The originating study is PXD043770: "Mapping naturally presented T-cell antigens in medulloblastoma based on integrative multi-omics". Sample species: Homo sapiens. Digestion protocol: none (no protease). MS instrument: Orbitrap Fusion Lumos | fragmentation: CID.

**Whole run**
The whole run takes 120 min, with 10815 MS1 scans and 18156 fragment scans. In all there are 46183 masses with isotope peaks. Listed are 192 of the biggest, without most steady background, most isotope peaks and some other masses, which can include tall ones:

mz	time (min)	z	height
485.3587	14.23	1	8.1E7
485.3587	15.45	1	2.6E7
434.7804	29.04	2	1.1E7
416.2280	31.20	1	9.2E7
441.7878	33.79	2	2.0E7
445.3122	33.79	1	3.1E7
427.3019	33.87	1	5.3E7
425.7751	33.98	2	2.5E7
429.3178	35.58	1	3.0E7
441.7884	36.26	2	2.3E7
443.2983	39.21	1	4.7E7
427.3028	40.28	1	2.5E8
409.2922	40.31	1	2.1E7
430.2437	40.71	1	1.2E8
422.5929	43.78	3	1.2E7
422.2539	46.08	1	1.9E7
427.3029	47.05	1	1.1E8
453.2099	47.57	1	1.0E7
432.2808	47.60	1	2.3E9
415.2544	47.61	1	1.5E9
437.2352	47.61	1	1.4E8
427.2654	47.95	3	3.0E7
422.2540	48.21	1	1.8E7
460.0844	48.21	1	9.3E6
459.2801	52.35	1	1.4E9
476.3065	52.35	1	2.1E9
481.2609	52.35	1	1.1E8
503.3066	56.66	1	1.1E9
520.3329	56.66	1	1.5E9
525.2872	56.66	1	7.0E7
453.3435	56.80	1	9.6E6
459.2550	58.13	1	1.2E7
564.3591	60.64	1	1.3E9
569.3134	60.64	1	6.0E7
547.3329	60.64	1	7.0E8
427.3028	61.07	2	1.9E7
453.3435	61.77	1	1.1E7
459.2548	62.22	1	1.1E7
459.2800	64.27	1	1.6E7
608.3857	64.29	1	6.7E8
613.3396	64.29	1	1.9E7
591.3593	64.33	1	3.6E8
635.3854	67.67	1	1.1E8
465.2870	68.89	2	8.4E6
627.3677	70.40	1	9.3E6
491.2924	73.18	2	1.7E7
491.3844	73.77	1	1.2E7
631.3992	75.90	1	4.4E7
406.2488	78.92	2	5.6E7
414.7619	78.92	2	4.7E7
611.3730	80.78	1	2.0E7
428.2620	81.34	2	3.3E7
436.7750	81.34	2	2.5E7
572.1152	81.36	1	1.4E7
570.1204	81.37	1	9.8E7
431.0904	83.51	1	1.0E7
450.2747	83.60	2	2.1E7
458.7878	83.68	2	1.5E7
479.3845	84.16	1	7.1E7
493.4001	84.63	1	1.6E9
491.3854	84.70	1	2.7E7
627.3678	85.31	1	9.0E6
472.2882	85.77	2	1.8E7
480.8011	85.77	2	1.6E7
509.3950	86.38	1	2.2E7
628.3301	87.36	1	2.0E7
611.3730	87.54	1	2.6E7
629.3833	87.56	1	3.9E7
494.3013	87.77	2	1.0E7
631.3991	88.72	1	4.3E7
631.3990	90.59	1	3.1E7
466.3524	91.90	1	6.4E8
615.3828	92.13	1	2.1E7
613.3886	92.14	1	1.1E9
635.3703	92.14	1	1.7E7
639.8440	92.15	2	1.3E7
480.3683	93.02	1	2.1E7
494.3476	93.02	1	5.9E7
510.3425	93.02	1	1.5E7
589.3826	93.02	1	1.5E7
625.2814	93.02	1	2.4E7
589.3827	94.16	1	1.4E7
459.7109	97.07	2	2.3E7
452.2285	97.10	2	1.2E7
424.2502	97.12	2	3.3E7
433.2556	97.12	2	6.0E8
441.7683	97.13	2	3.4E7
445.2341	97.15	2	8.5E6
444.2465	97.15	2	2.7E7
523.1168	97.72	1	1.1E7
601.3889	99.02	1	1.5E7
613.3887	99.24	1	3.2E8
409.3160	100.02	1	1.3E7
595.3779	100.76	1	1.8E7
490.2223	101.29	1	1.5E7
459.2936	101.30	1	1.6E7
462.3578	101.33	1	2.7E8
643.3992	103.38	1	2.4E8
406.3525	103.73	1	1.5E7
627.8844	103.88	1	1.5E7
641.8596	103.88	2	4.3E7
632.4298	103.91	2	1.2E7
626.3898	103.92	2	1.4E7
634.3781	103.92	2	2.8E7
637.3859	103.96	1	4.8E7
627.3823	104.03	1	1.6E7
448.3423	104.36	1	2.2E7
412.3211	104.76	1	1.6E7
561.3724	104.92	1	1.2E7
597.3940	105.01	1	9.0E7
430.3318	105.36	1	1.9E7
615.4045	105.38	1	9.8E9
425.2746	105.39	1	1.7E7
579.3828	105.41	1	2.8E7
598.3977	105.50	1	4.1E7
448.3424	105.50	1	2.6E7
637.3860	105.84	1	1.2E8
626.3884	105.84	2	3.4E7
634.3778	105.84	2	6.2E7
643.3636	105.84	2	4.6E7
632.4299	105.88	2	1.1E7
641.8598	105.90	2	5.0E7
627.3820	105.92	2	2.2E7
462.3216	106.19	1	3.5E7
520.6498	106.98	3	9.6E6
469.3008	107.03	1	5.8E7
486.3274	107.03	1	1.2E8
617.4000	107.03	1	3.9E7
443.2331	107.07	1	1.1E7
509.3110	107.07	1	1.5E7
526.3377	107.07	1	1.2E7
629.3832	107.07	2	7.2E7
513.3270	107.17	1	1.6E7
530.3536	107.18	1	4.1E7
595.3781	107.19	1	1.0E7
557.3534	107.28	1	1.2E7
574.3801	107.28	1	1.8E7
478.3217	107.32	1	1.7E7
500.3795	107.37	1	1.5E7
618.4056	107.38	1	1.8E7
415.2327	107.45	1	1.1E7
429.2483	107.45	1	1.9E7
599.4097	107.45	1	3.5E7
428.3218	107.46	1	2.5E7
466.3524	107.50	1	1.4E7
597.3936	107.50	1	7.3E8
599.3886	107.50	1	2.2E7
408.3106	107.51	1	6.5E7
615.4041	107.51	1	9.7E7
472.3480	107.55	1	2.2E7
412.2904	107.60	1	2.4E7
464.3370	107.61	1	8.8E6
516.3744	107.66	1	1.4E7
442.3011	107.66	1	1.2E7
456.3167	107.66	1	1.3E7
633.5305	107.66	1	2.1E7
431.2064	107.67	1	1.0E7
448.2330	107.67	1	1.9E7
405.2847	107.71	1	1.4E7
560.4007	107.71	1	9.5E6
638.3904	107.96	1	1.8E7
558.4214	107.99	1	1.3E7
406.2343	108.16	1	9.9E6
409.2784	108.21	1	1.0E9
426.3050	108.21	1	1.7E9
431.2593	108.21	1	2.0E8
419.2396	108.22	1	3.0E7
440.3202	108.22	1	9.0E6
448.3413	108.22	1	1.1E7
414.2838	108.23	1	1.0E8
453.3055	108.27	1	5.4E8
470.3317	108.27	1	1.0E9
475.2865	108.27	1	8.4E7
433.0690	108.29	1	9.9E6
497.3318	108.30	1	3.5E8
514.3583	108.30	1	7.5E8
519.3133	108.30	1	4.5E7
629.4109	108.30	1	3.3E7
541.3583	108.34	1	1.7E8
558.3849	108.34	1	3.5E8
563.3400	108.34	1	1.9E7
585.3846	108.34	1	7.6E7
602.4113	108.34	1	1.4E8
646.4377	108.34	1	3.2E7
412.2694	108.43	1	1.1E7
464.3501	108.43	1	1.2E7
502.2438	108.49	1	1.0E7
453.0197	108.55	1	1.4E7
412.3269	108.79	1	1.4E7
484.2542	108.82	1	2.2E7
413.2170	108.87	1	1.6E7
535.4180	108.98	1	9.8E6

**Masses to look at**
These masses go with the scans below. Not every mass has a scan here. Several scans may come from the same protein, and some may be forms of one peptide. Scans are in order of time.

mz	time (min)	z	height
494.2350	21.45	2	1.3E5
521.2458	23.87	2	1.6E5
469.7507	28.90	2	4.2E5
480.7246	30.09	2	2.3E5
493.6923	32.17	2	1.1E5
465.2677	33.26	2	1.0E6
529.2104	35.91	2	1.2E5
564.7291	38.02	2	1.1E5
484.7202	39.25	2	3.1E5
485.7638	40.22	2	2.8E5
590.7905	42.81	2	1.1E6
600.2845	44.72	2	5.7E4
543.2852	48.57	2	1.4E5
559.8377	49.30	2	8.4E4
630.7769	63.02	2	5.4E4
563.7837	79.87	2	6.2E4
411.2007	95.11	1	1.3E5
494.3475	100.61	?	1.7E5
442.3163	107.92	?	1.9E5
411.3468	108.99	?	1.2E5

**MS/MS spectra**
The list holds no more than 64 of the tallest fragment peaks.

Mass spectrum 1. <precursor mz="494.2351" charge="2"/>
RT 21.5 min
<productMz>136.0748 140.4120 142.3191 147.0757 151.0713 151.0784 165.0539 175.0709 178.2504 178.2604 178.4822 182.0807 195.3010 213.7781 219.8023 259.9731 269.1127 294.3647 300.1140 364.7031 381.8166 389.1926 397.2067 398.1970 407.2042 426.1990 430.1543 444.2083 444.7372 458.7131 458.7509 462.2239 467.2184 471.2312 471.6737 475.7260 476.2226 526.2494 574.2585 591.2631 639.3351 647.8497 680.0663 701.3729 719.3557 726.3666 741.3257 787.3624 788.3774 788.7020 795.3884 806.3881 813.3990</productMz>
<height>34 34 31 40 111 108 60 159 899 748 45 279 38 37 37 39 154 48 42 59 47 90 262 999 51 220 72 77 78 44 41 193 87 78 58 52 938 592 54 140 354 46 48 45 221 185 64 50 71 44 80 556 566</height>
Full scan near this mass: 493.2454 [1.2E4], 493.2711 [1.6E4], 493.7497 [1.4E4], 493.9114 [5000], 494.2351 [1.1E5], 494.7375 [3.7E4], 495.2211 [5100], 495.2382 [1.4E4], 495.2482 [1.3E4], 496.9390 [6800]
Peptide: SSSSLEKSY
Certainty: almost certain
Other candidates: none
Protein: Actin, cytoplasmic 1 (ACTB, P60709) (or a close relative)
Fragment matches: imm Y at 136.07; a2+ at 147.08; b2+ at 175.07; y1+ at 182.08; y2+ at 269.11; y3+ at 397.21; y7-H2O++ at 398.20; y7++ at 407.20; b5-H2O+ at 444.21; b5+ at 462.22; y4+ at 526.25; b6+ at 591.26; y5+ at 639.34; b7+ at 719.36; y6+ at 726.37; b8-H2O+ at 788.38; y7-H2O+ at 795.39; b8+ at 806.39; y7+ at 813.40

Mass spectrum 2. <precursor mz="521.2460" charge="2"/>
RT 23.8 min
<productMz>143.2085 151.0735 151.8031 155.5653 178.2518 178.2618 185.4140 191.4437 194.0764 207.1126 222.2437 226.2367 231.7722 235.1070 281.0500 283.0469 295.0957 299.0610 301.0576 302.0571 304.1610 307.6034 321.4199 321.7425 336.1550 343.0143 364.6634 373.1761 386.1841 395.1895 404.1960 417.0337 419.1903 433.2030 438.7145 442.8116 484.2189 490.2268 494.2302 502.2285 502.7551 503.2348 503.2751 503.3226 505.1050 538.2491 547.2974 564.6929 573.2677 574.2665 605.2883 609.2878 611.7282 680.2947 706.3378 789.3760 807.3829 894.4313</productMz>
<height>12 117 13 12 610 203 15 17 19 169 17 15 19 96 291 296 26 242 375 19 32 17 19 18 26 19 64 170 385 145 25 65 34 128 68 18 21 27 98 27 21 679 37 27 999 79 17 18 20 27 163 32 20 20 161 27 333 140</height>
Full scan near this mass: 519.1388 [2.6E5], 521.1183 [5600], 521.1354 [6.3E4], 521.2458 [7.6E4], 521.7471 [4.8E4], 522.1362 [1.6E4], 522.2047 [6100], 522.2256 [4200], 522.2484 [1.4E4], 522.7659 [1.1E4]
Peptide: SFTTTAERE
Certainty: almost certain
Other candidates: none
Protein: Actin, cytoplasmic 1 (ACTB, P60709) (or a close relative)
Fragment matches: a2+ at 207.11; b2+ at 235.11; y2+ at 304.16; b3+ at 336.16; y7-H2O++ at 395.19; y7++ at 404.20; b4-H2O+ at 419.19; y3+ at 433.20; b8-H2O++ at 438.71; b5+ at 538.25; y5+ at 605.29; b6+ at 609.29; y6+ at 706.34; y7-H2O+ at 789.38; y7+ at 807.38; b8+ at 894.43

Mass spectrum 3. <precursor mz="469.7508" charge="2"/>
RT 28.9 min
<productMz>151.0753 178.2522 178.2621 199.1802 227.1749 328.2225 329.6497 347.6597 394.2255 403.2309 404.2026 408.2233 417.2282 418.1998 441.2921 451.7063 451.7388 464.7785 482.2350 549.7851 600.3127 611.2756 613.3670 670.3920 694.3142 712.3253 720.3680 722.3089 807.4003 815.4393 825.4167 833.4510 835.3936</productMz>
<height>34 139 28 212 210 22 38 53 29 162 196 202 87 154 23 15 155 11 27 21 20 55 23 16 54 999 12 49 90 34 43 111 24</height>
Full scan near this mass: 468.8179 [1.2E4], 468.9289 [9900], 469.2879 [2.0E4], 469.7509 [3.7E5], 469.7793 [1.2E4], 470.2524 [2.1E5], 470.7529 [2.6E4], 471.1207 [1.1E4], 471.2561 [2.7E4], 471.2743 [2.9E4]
Peptide: ILTERGYS
Certainty: almost certain
Other candidates: none
Protein: Actin, cytoplasmic 1 (ACTB, P60709) (or a close relative)
Fragment matches: a2+ at 199.18; b2+ at 227.17; b3+ at 328.22; y6-H2O++ at 347.66; y7-H2O++ at 404.20; b7-H2O++ at 408.22; b7++ at 417.23; y4+ at 482.24; y5+ at 611.28; b5+ at 613.37; b6+ at 670.39; y6-H2O+ at 694.31; y6+ at 712.33; y7-H2O+ at 807.40; b7-H2O+ at 815.44; y7+ at 825.42; b7+ at 833.45

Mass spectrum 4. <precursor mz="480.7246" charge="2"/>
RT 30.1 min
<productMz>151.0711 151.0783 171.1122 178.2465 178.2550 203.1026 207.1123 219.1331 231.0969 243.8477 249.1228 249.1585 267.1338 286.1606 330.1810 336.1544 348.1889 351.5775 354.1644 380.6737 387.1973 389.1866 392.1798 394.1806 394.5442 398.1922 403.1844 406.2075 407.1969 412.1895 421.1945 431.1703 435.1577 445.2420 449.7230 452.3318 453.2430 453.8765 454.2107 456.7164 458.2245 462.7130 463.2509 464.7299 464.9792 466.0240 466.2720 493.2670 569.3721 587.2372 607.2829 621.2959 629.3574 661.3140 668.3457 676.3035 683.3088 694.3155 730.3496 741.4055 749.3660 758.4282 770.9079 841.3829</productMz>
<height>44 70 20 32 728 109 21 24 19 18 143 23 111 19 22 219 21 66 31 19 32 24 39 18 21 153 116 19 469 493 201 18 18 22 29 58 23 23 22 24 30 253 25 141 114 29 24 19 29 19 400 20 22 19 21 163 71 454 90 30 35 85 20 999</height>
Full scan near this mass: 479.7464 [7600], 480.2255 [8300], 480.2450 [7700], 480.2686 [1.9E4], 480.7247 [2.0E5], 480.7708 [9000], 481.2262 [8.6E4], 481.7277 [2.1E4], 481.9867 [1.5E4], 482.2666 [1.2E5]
Peptide: TERGYSFT
Certainty: highly likely
Other candidates: none
Protein: Actin, cytoplasmic 1 (ACTB, P60709) (or a close relative)
Fragment matches: a2+ at 203.10; b2+ at 231.10; y2-H2O+ at 249.12; y2+ at 267.13; y3-H2O+ at 336.15; y3+ at 354.16; b3+ at 387.20; b7-H2O++ at 412.19; b7++ at 421.19; b5+ at 607.28; b6-H2O+ at 676.30; b6+ at 694.32; y6+ at 730.35; b7+ at 841.38

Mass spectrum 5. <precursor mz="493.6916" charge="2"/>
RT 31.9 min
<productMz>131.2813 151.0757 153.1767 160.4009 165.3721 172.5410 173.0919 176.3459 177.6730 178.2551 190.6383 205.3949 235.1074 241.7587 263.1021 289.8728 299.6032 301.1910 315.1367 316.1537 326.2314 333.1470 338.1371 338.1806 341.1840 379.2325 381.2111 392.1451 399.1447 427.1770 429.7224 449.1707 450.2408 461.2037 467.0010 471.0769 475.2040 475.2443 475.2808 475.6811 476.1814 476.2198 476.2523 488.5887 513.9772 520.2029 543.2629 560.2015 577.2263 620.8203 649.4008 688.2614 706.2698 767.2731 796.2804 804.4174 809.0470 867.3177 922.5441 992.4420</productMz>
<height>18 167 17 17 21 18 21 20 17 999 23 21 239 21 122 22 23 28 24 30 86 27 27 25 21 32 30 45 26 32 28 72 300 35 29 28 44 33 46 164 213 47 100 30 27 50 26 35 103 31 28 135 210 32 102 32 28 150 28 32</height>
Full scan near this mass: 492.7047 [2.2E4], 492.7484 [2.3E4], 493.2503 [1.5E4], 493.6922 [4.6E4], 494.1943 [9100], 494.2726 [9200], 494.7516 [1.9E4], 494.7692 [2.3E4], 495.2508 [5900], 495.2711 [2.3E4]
Peptide: DFEQEM(+15.99)AT
Certainty: almost certain
Other candidates: none
Protein: Actin, cytoplasmic 1 (ACTB, P60709) (or a close relative)
Fragment matches: y2-H2O+ at 173.09; a2+ at 235.11; b2+ at 263.10; y3+ at 338.14; b3+ at 392.15; y4-H2O+ at 449.17; int(QEM(+15.99)A) at 476.18; b4+ at 520.20; y5-H2O+ at 577.23; y6-H2O+ at 706.27; b6+ at 796.28; b7+ at 867.32

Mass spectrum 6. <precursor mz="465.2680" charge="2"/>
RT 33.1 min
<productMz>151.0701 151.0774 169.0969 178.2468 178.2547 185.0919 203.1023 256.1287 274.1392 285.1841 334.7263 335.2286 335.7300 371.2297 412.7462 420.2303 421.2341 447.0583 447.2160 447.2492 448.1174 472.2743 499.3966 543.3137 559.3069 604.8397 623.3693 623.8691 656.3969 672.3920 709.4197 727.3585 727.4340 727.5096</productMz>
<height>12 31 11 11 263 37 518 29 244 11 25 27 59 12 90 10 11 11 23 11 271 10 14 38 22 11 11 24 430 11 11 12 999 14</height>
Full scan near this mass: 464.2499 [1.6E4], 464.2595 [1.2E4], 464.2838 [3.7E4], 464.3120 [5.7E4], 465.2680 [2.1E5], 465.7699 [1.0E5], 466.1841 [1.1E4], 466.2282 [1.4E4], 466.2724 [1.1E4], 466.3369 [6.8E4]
Peptide: KEITALAPS
Certainty: almost certain
Other candidates: none
Protein: Actin, cytoplasmic 1 (ACTB, P60709) (or a close relative)
Fragment matches: int(AP) at 169.10; y2-H2O+ at 185.09; y2+ at 203.10; y3-H2O+ at 256.13; y3+ at 274.14; b3+ at 371.23; b8++ at 412.75; b4+ at 472.27; b5+ at 543.31; y6+ at 559.31; b6+ at 656.40; y7+ at 672.39; b7-H2O+ at 709.42; b7+ at 727.43

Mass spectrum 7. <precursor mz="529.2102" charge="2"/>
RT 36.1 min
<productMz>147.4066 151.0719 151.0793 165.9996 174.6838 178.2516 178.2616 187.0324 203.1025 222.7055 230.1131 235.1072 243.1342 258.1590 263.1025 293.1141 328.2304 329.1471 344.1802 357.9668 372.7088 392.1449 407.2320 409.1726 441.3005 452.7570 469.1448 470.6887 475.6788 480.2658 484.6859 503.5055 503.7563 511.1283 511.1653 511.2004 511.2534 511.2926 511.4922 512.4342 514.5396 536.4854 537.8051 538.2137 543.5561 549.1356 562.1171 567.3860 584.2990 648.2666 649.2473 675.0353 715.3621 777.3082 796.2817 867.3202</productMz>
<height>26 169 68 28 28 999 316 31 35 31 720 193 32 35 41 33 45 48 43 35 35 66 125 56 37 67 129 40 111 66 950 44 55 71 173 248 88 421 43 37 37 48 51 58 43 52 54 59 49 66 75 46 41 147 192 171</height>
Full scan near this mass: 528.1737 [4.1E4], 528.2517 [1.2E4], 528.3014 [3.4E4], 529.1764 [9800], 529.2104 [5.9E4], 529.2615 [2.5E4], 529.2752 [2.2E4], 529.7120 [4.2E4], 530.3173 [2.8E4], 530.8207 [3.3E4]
Against scan 5, the neutral mass is about 71.04 Da heavier. The peaks in common include scan 5's b2+, b3+, b6+ and b7+. Moved by the same mass: scan 5's y3+ to 409.17 (y4+ here).
Peptide: DFEQEM(+15.99)ATA
Certainty: almost certain
Other candidates: none
Protein: Actin, cytoplasmic 1 (ACTB, P60709) (or a close relative)
Fragment matches: a2+ at 235.11; b2+ at 263.10; b3+ at 392.14; y4+ at 409.17; y5+ at 538.21; y6-H2O+ at 648.27; b5+ at 649.25; y7-H2O+ at 777.31; b6+ at 796.28; b7+ at 867.32

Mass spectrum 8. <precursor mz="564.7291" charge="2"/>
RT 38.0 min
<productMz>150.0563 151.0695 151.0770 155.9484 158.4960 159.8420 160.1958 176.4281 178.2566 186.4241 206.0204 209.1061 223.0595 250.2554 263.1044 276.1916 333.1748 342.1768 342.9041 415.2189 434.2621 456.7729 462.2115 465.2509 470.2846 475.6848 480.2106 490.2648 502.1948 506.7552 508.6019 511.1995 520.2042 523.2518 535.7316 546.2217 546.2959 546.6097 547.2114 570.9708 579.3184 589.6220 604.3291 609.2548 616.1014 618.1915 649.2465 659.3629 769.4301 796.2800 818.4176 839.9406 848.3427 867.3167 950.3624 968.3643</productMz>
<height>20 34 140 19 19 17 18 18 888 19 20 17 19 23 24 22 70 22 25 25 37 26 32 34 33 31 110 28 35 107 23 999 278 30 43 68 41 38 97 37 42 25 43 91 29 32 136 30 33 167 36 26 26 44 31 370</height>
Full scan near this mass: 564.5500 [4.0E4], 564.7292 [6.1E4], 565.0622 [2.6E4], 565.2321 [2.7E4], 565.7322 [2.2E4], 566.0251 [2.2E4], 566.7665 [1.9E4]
Against scan 7, the neutral mass is about 71.04 Da heavier. Shared peaks include that scan's b2+, b5+, b6+ and b7+. Moved by the same mass: that scan's y4+ to 480.21 (y5+ here), y5+ to 609.25 (y6+ here).
Peptide: DFEQEM(+15.99)ATAA
Certainty: almost certain
Other candidates: none
Protein: Actin, cytoplasmic 1 (ACTB, P60709) (or a close relative)
Fragment matches: b2+ at 263.10; y4+ at 333.17; y5+ at 480.21; b4-H2O+ at 502.19; b4+ at 520.20; y6+ at 609.25; b5+ at 649.25; b6+ at 796.28; y8-H2O+ at 848.34; b7+ at 867.32; b8-H2O+ at 950.36; b8+ at 968.36

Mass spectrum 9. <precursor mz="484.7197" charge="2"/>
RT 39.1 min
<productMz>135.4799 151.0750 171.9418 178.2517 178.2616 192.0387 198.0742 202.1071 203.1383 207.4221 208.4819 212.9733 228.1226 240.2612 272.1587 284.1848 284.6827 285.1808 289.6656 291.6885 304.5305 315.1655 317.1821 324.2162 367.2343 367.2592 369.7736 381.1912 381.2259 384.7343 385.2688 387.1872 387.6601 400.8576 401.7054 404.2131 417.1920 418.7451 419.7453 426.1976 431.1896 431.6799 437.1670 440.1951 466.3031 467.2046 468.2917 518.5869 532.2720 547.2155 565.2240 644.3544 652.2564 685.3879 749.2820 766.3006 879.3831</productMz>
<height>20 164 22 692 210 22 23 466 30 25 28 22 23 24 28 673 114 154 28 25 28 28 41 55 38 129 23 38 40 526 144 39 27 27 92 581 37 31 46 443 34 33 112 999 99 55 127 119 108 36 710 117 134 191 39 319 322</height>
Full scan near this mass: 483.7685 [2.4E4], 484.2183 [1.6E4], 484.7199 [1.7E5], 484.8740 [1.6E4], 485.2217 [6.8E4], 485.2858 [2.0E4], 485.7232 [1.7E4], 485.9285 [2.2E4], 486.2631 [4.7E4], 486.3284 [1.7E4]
Peptide: SSDFQSNIA
Certainty: almost certain
Other candidates: none
Protein: Heterogeneous nuclear ribonucleoprotein H (HNRNPH1, P31943)
Fragment matches: y2+ at 203.14; int(SNI) at 315.17; y3+ at 317.18; y4-NH3+ at 387.19; y4+ at 404.21; b4+ at 437.17; y5+ at 532.27; b5-H2O+ at 547.22; b5+ at 565.22; b6+ at 652.26; b7+ at 766.30; b8+ at 879.38

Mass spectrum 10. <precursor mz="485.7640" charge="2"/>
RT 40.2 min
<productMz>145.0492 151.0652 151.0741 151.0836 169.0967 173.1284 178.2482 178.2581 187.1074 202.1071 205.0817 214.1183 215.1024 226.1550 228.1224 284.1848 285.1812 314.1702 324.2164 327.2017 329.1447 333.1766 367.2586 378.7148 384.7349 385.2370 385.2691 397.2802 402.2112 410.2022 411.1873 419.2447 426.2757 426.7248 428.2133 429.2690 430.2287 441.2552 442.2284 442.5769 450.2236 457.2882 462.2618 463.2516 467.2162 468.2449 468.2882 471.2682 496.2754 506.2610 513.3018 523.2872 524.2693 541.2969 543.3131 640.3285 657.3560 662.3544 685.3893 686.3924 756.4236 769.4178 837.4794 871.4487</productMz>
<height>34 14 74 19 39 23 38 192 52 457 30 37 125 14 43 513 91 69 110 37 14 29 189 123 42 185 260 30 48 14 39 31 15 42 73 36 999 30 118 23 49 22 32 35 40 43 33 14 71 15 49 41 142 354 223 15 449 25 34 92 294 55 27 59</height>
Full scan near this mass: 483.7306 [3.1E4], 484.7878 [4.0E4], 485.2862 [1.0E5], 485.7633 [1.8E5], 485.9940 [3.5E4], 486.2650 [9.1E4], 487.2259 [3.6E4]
Peptide: VDVNLPKAD
Certainty: almost certain
Other candidates: none
Protein: Neuroblast differentiation-associated protein AHNAK (AHNAK, Q09666)
Fragment matches: a2+ at 187.11; y2+ at 205.08; int(VN) at 214.12; b2+ at 215.10; int(PK) at 226.16; b3+ at 314.17; int(VNL) at 327.20; int(DVN) at 329.14; y3+ at 333.18; y7++ at 378.71; b4-H2O+ at 410.20; b4-NH3+ at 411.19; b8++ at 419.24; b4+ at 428.21; y4+ at 430.23; int(DVNL) at 442.23; a5+ at 513.30; b5-H2O+ at 523.29; b5-NH3+ at 524.27; b5+ at 541.30; y5+ at 543.31; y6-NH3+ at 640.33; y6+ at 657.36; y7+ at 756.42; b8+ at 837.48; y8+ at 871.45

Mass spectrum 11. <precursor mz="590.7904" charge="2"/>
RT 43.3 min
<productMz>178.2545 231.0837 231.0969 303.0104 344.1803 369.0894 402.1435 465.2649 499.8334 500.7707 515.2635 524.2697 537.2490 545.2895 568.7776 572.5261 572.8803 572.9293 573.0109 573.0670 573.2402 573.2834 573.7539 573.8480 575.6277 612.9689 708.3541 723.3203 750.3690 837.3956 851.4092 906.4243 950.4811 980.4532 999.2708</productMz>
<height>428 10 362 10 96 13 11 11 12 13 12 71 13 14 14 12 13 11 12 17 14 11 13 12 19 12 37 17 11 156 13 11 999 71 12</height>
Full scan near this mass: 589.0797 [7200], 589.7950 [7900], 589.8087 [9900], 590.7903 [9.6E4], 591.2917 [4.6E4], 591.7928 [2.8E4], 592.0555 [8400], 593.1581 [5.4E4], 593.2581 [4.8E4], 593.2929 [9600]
Peptide: SLEKSYELPD
Certainty: almost certain
Other candidates: none
Protein: Actin, cytoplasmic 1 (ACTB, P60709) (or a close relative)
Fragment matches: y2+ at 231.10; y3+ at 344.18; b9-H2O++ at 515.26; b9++ at 524.27; b5+ at 545.29; b6+ at 708.35; y6+ at 723.32; b7+ at 837.40; y7+ at 851.41; b8+ at 950.48; y8+ at 980.45

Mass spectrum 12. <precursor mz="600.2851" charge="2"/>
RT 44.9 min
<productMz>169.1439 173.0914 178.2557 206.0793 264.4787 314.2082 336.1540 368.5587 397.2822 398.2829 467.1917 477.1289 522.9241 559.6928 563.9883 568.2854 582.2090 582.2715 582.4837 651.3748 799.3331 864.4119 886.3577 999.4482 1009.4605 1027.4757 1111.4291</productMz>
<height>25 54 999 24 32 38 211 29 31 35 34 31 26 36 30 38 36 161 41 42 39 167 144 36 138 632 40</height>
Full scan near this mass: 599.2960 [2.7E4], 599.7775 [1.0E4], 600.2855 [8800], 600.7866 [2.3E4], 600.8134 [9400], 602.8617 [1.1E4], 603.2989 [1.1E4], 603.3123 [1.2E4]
Peptide: TVLSGGTTM(+15.99)YPG
Certainty: highly likely
Other candidates: none
Protein: Actin, cytoplasmic 1 (ACTB, P60709) (or a close relative)
Fragment matches: y2+ at 173.09; b3+ at 314.21; y3+ at 336.15; prec-CH4SO++ at 568.29; y8+ at 799.33; b9+ at 864.41; y9+ at 886.36; y10+ at 999.45; b10-H2O+ at 1009.46; b10+ at 1027.48

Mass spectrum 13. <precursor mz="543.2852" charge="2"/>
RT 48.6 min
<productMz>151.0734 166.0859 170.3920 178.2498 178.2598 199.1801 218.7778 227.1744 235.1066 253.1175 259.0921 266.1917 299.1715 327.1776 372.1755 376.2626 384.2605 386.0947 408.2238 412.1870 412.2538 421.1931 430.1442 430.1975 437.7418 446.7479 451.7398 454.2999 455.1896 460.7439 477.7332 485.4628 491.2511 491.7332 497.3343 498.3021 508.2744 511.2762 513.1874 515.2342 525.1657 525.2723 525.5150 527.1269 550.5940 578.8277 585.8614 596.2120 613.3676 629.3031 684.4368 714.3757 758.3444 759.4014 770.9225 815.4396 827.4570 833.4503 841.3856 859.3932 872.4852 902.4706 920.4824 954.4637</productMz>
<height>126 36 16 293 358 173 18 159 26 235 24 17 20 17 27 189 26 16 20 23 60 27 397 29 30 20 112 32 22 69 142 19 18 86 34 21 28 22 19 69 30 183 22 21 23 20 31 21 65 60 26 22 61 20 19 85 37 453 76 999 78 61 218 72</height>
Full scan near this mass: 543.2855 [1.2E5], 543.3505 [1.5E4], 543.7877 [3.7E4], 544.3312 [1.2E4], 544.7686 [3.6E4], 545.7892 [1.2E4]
Relative to scan 3, the neutral mass is about 147.07 Da heavier. Shared peaks include that scan's b2+, b5+ and b7+. Shifted by that mass: scan 3's y4+ to 629.30 (y5+ here), y5+ to 758.34 (y6+ here), y6+ to 859.39 (y7+ here).
Peptide: ILTERGYSF
Certainty: almost certain
Other candidates: none
Protein: Actin, cytoplasmic 1 (ACTB, P60709) (or a close relative)
Fragment matches: y1+ at 166.09; a2+ at 199.18; b2+ at 227.17; y2-H2O+ at 235.11; y2+ at 253.12; b7-H2O++ at 408.22; y7-H2O++ at 421.19; y7++ at 430.20; b8-H2O++ at 451.74; y4-H2O+ at 455.19; b8++ at 460.74; y8-H2O++ at 477.73; b5+ at 613.37; y5+ at 629.30; y6+ at 758.34; b7-H2O+ at 815.44; b7+ at 833.45; y7-H2O+ at 841.39; y7+ at 859.39; b8-H2O+ at 902.47; b8+ at 920.48; y8-H2O+ at 954.46

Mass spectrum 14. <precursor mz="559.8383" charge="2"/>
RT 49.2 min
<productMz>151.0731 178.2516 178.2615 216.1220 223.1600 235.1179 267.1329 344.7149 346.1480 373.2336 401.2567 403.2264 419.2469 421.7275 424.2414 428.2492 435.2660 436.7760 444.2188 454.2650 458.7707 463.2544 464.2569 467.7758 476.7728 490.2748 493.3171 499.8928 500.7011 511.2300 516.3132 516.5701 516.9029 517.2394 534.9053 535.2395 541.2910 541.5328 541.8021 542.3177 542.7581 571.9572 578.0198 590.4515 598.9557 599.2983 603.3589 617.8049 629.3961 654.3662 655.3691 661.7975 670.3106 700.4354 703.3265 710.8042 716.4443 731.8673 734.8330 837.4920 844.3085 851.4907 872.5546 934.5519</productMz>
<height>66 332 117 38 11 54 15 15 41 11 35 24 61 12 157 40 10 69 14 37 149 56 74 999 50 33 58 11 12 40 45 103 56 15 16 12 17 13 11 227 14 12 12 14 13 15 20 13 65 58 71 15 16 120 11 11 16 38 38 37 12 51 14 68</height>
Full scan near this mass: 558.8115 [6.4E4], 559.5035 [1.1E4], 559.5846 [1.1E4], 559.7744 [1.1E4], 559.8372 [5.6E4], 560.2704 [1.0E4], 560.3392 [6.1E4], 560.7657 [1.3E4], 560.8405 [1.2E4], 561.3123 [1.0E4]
Peptide: ALPHAILRLD
Certainty: almost certain
Other candidates: none
Protein: Actin, cytoplasmic 1 (ACTB, P60709) (or a close relative)
Fragment matches: int(PH) at 235.12; y3+ at 403.23; b8++ at 436.78; y8-H2O++ at 458.77; y8++ at 467.78; b5+ at 490.27; b9++ at 493.32; y4+ at 516.31; b6+ at 603.36; y5+ at 629.40; y6+ at 700.44; b7+ at 716.44; y7+ at 837.49; y8+ at 934.55

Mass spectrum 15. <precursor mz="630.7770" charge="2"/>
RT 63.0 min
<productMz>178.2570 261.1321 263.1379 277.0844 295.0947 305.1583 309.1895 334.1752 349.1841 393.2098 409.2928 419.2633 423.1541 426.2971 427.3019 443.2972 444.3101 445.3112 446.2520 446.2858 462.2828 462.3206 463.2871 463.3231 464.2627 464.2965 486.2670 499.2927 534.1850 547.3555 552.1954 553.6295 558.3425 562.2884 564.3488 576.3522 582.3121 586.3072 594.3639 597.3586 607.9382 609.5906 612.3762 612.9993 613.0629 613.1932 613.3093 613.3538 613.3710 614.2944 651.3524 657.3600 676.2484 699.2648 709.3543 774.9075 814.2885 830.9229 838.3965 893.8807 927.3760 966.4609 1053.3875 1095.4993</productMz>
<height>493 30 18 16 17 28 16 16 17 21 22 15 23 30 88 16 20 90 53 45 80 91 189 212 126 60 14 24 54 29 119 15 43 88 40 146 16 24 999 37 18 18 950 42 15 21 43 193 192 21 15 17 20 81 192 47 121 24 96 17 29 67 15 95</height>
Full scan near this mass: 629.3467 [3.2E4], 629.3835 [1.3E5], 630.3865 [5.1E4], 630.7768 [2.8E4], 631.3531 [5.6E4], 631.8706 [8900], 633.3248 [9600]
Peptide: YVALDFEQEM(+15.99)
Certainty: almost certain
Other candidates: none
Protein: Actin, cytoplasmic 1 (ACTB, P60709) (or a close relative)
Fragment matches: b2+ at 263.14; y2-H2O+ at 277.08; y2+ at 295.09; b3+ at 334.18; y3+ at 423.15; y4-H2O+ at 534.19; y4+ at 552.20; b5+ at 562.29; y5+ at 699.26; b6+ at 709.35; y6+ at 814.29; b7+ at 838.40; y7+ at 927.38; b8+ at 966.46; b9+ at 1095.50

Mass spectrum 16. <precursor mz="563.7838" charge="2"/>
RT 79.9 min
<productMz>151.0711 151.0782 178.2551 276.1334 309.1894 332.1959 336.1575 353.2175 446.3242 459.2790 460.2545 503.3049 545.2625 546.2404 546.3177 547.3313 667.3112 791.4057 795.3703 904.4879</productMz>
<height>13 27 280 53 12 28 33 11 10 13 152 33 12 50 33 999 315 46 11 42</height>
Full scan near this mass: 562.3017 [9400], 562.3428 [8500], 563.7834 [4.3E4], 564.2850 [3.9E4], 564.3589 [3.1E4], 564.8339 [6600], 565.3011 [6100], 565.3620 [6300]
Peptide: ALFQPSFLGM(+15.99)
Certainty: highly likely
Other candidates: none
Protein: Actin, cytoplasmic 1 (ACTB, P60709) (or a close relative)
Fragment matches: b3+ at 332.20; y3+ at 336.16; b4+ at 460.25; y6+ at 667.31; b7+ at 791.41; y7+ at 795.37; b8+ at 904.49

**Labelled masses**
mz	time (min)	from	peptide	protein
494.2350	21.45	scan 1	SSSSLEKSY	ACTB (or a close relative)
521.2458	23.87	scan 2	SFTTTAERE	ACTB (or a close relative)
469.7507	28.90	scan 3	ILTERGYS	ACTB (or a close relative)
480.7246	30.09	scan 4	TERGYSFT	ACTB (or a close relative)
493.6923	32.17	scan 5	DFEQEM(+15.99)AT	ACTB (or a close relative)
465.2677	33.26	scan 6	KEITALAPS	ACTB (or a close relative)
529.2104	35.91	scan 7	DFEQEM(+15.99)ATA	ACTB (or a close relative)
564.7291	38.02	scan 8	DFEQEM(+15.99)ATAA	ACTB (or a close relative)
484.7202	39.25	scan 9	SSDFQSNIA	HNRNPH1
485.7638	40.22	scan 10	VDVNLPKAD	AHNAK
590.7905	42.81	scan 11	SLEKSYELPD	ACTB (or a close relative)
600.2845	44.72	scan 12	TVLSGGTTM(+15.99)YPG	ACTB (or a close relative)
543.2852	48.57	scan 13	ILTERGYSF	ACTB (or a close relative)
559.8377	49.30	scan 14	ALPHAILRLD	ACTB (or a close relative)
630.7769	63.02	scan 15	YVALDFEQEM(+15.99)	ACTB (or a close relative)
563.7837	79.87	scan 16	ALFQPSFLGM(+15.99)	ACTB (or a close relative)
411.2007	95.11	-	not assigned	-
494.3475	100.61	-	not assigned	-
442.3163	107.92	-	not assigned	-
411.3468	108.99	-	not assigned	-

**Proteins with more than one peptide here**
- Scans 1, 2, 3, 4, 5, 6, 7, 8, 11, 12, 13, 14, 15 and 16: 14 peptides of Actin, cytoplasmic 1 (ACTB, P60709). These scans cover residues 170-179, 192-207, 218-244, 260-269, 297-308 and 315-323 of its 375 residues. Each could also come from a close relative.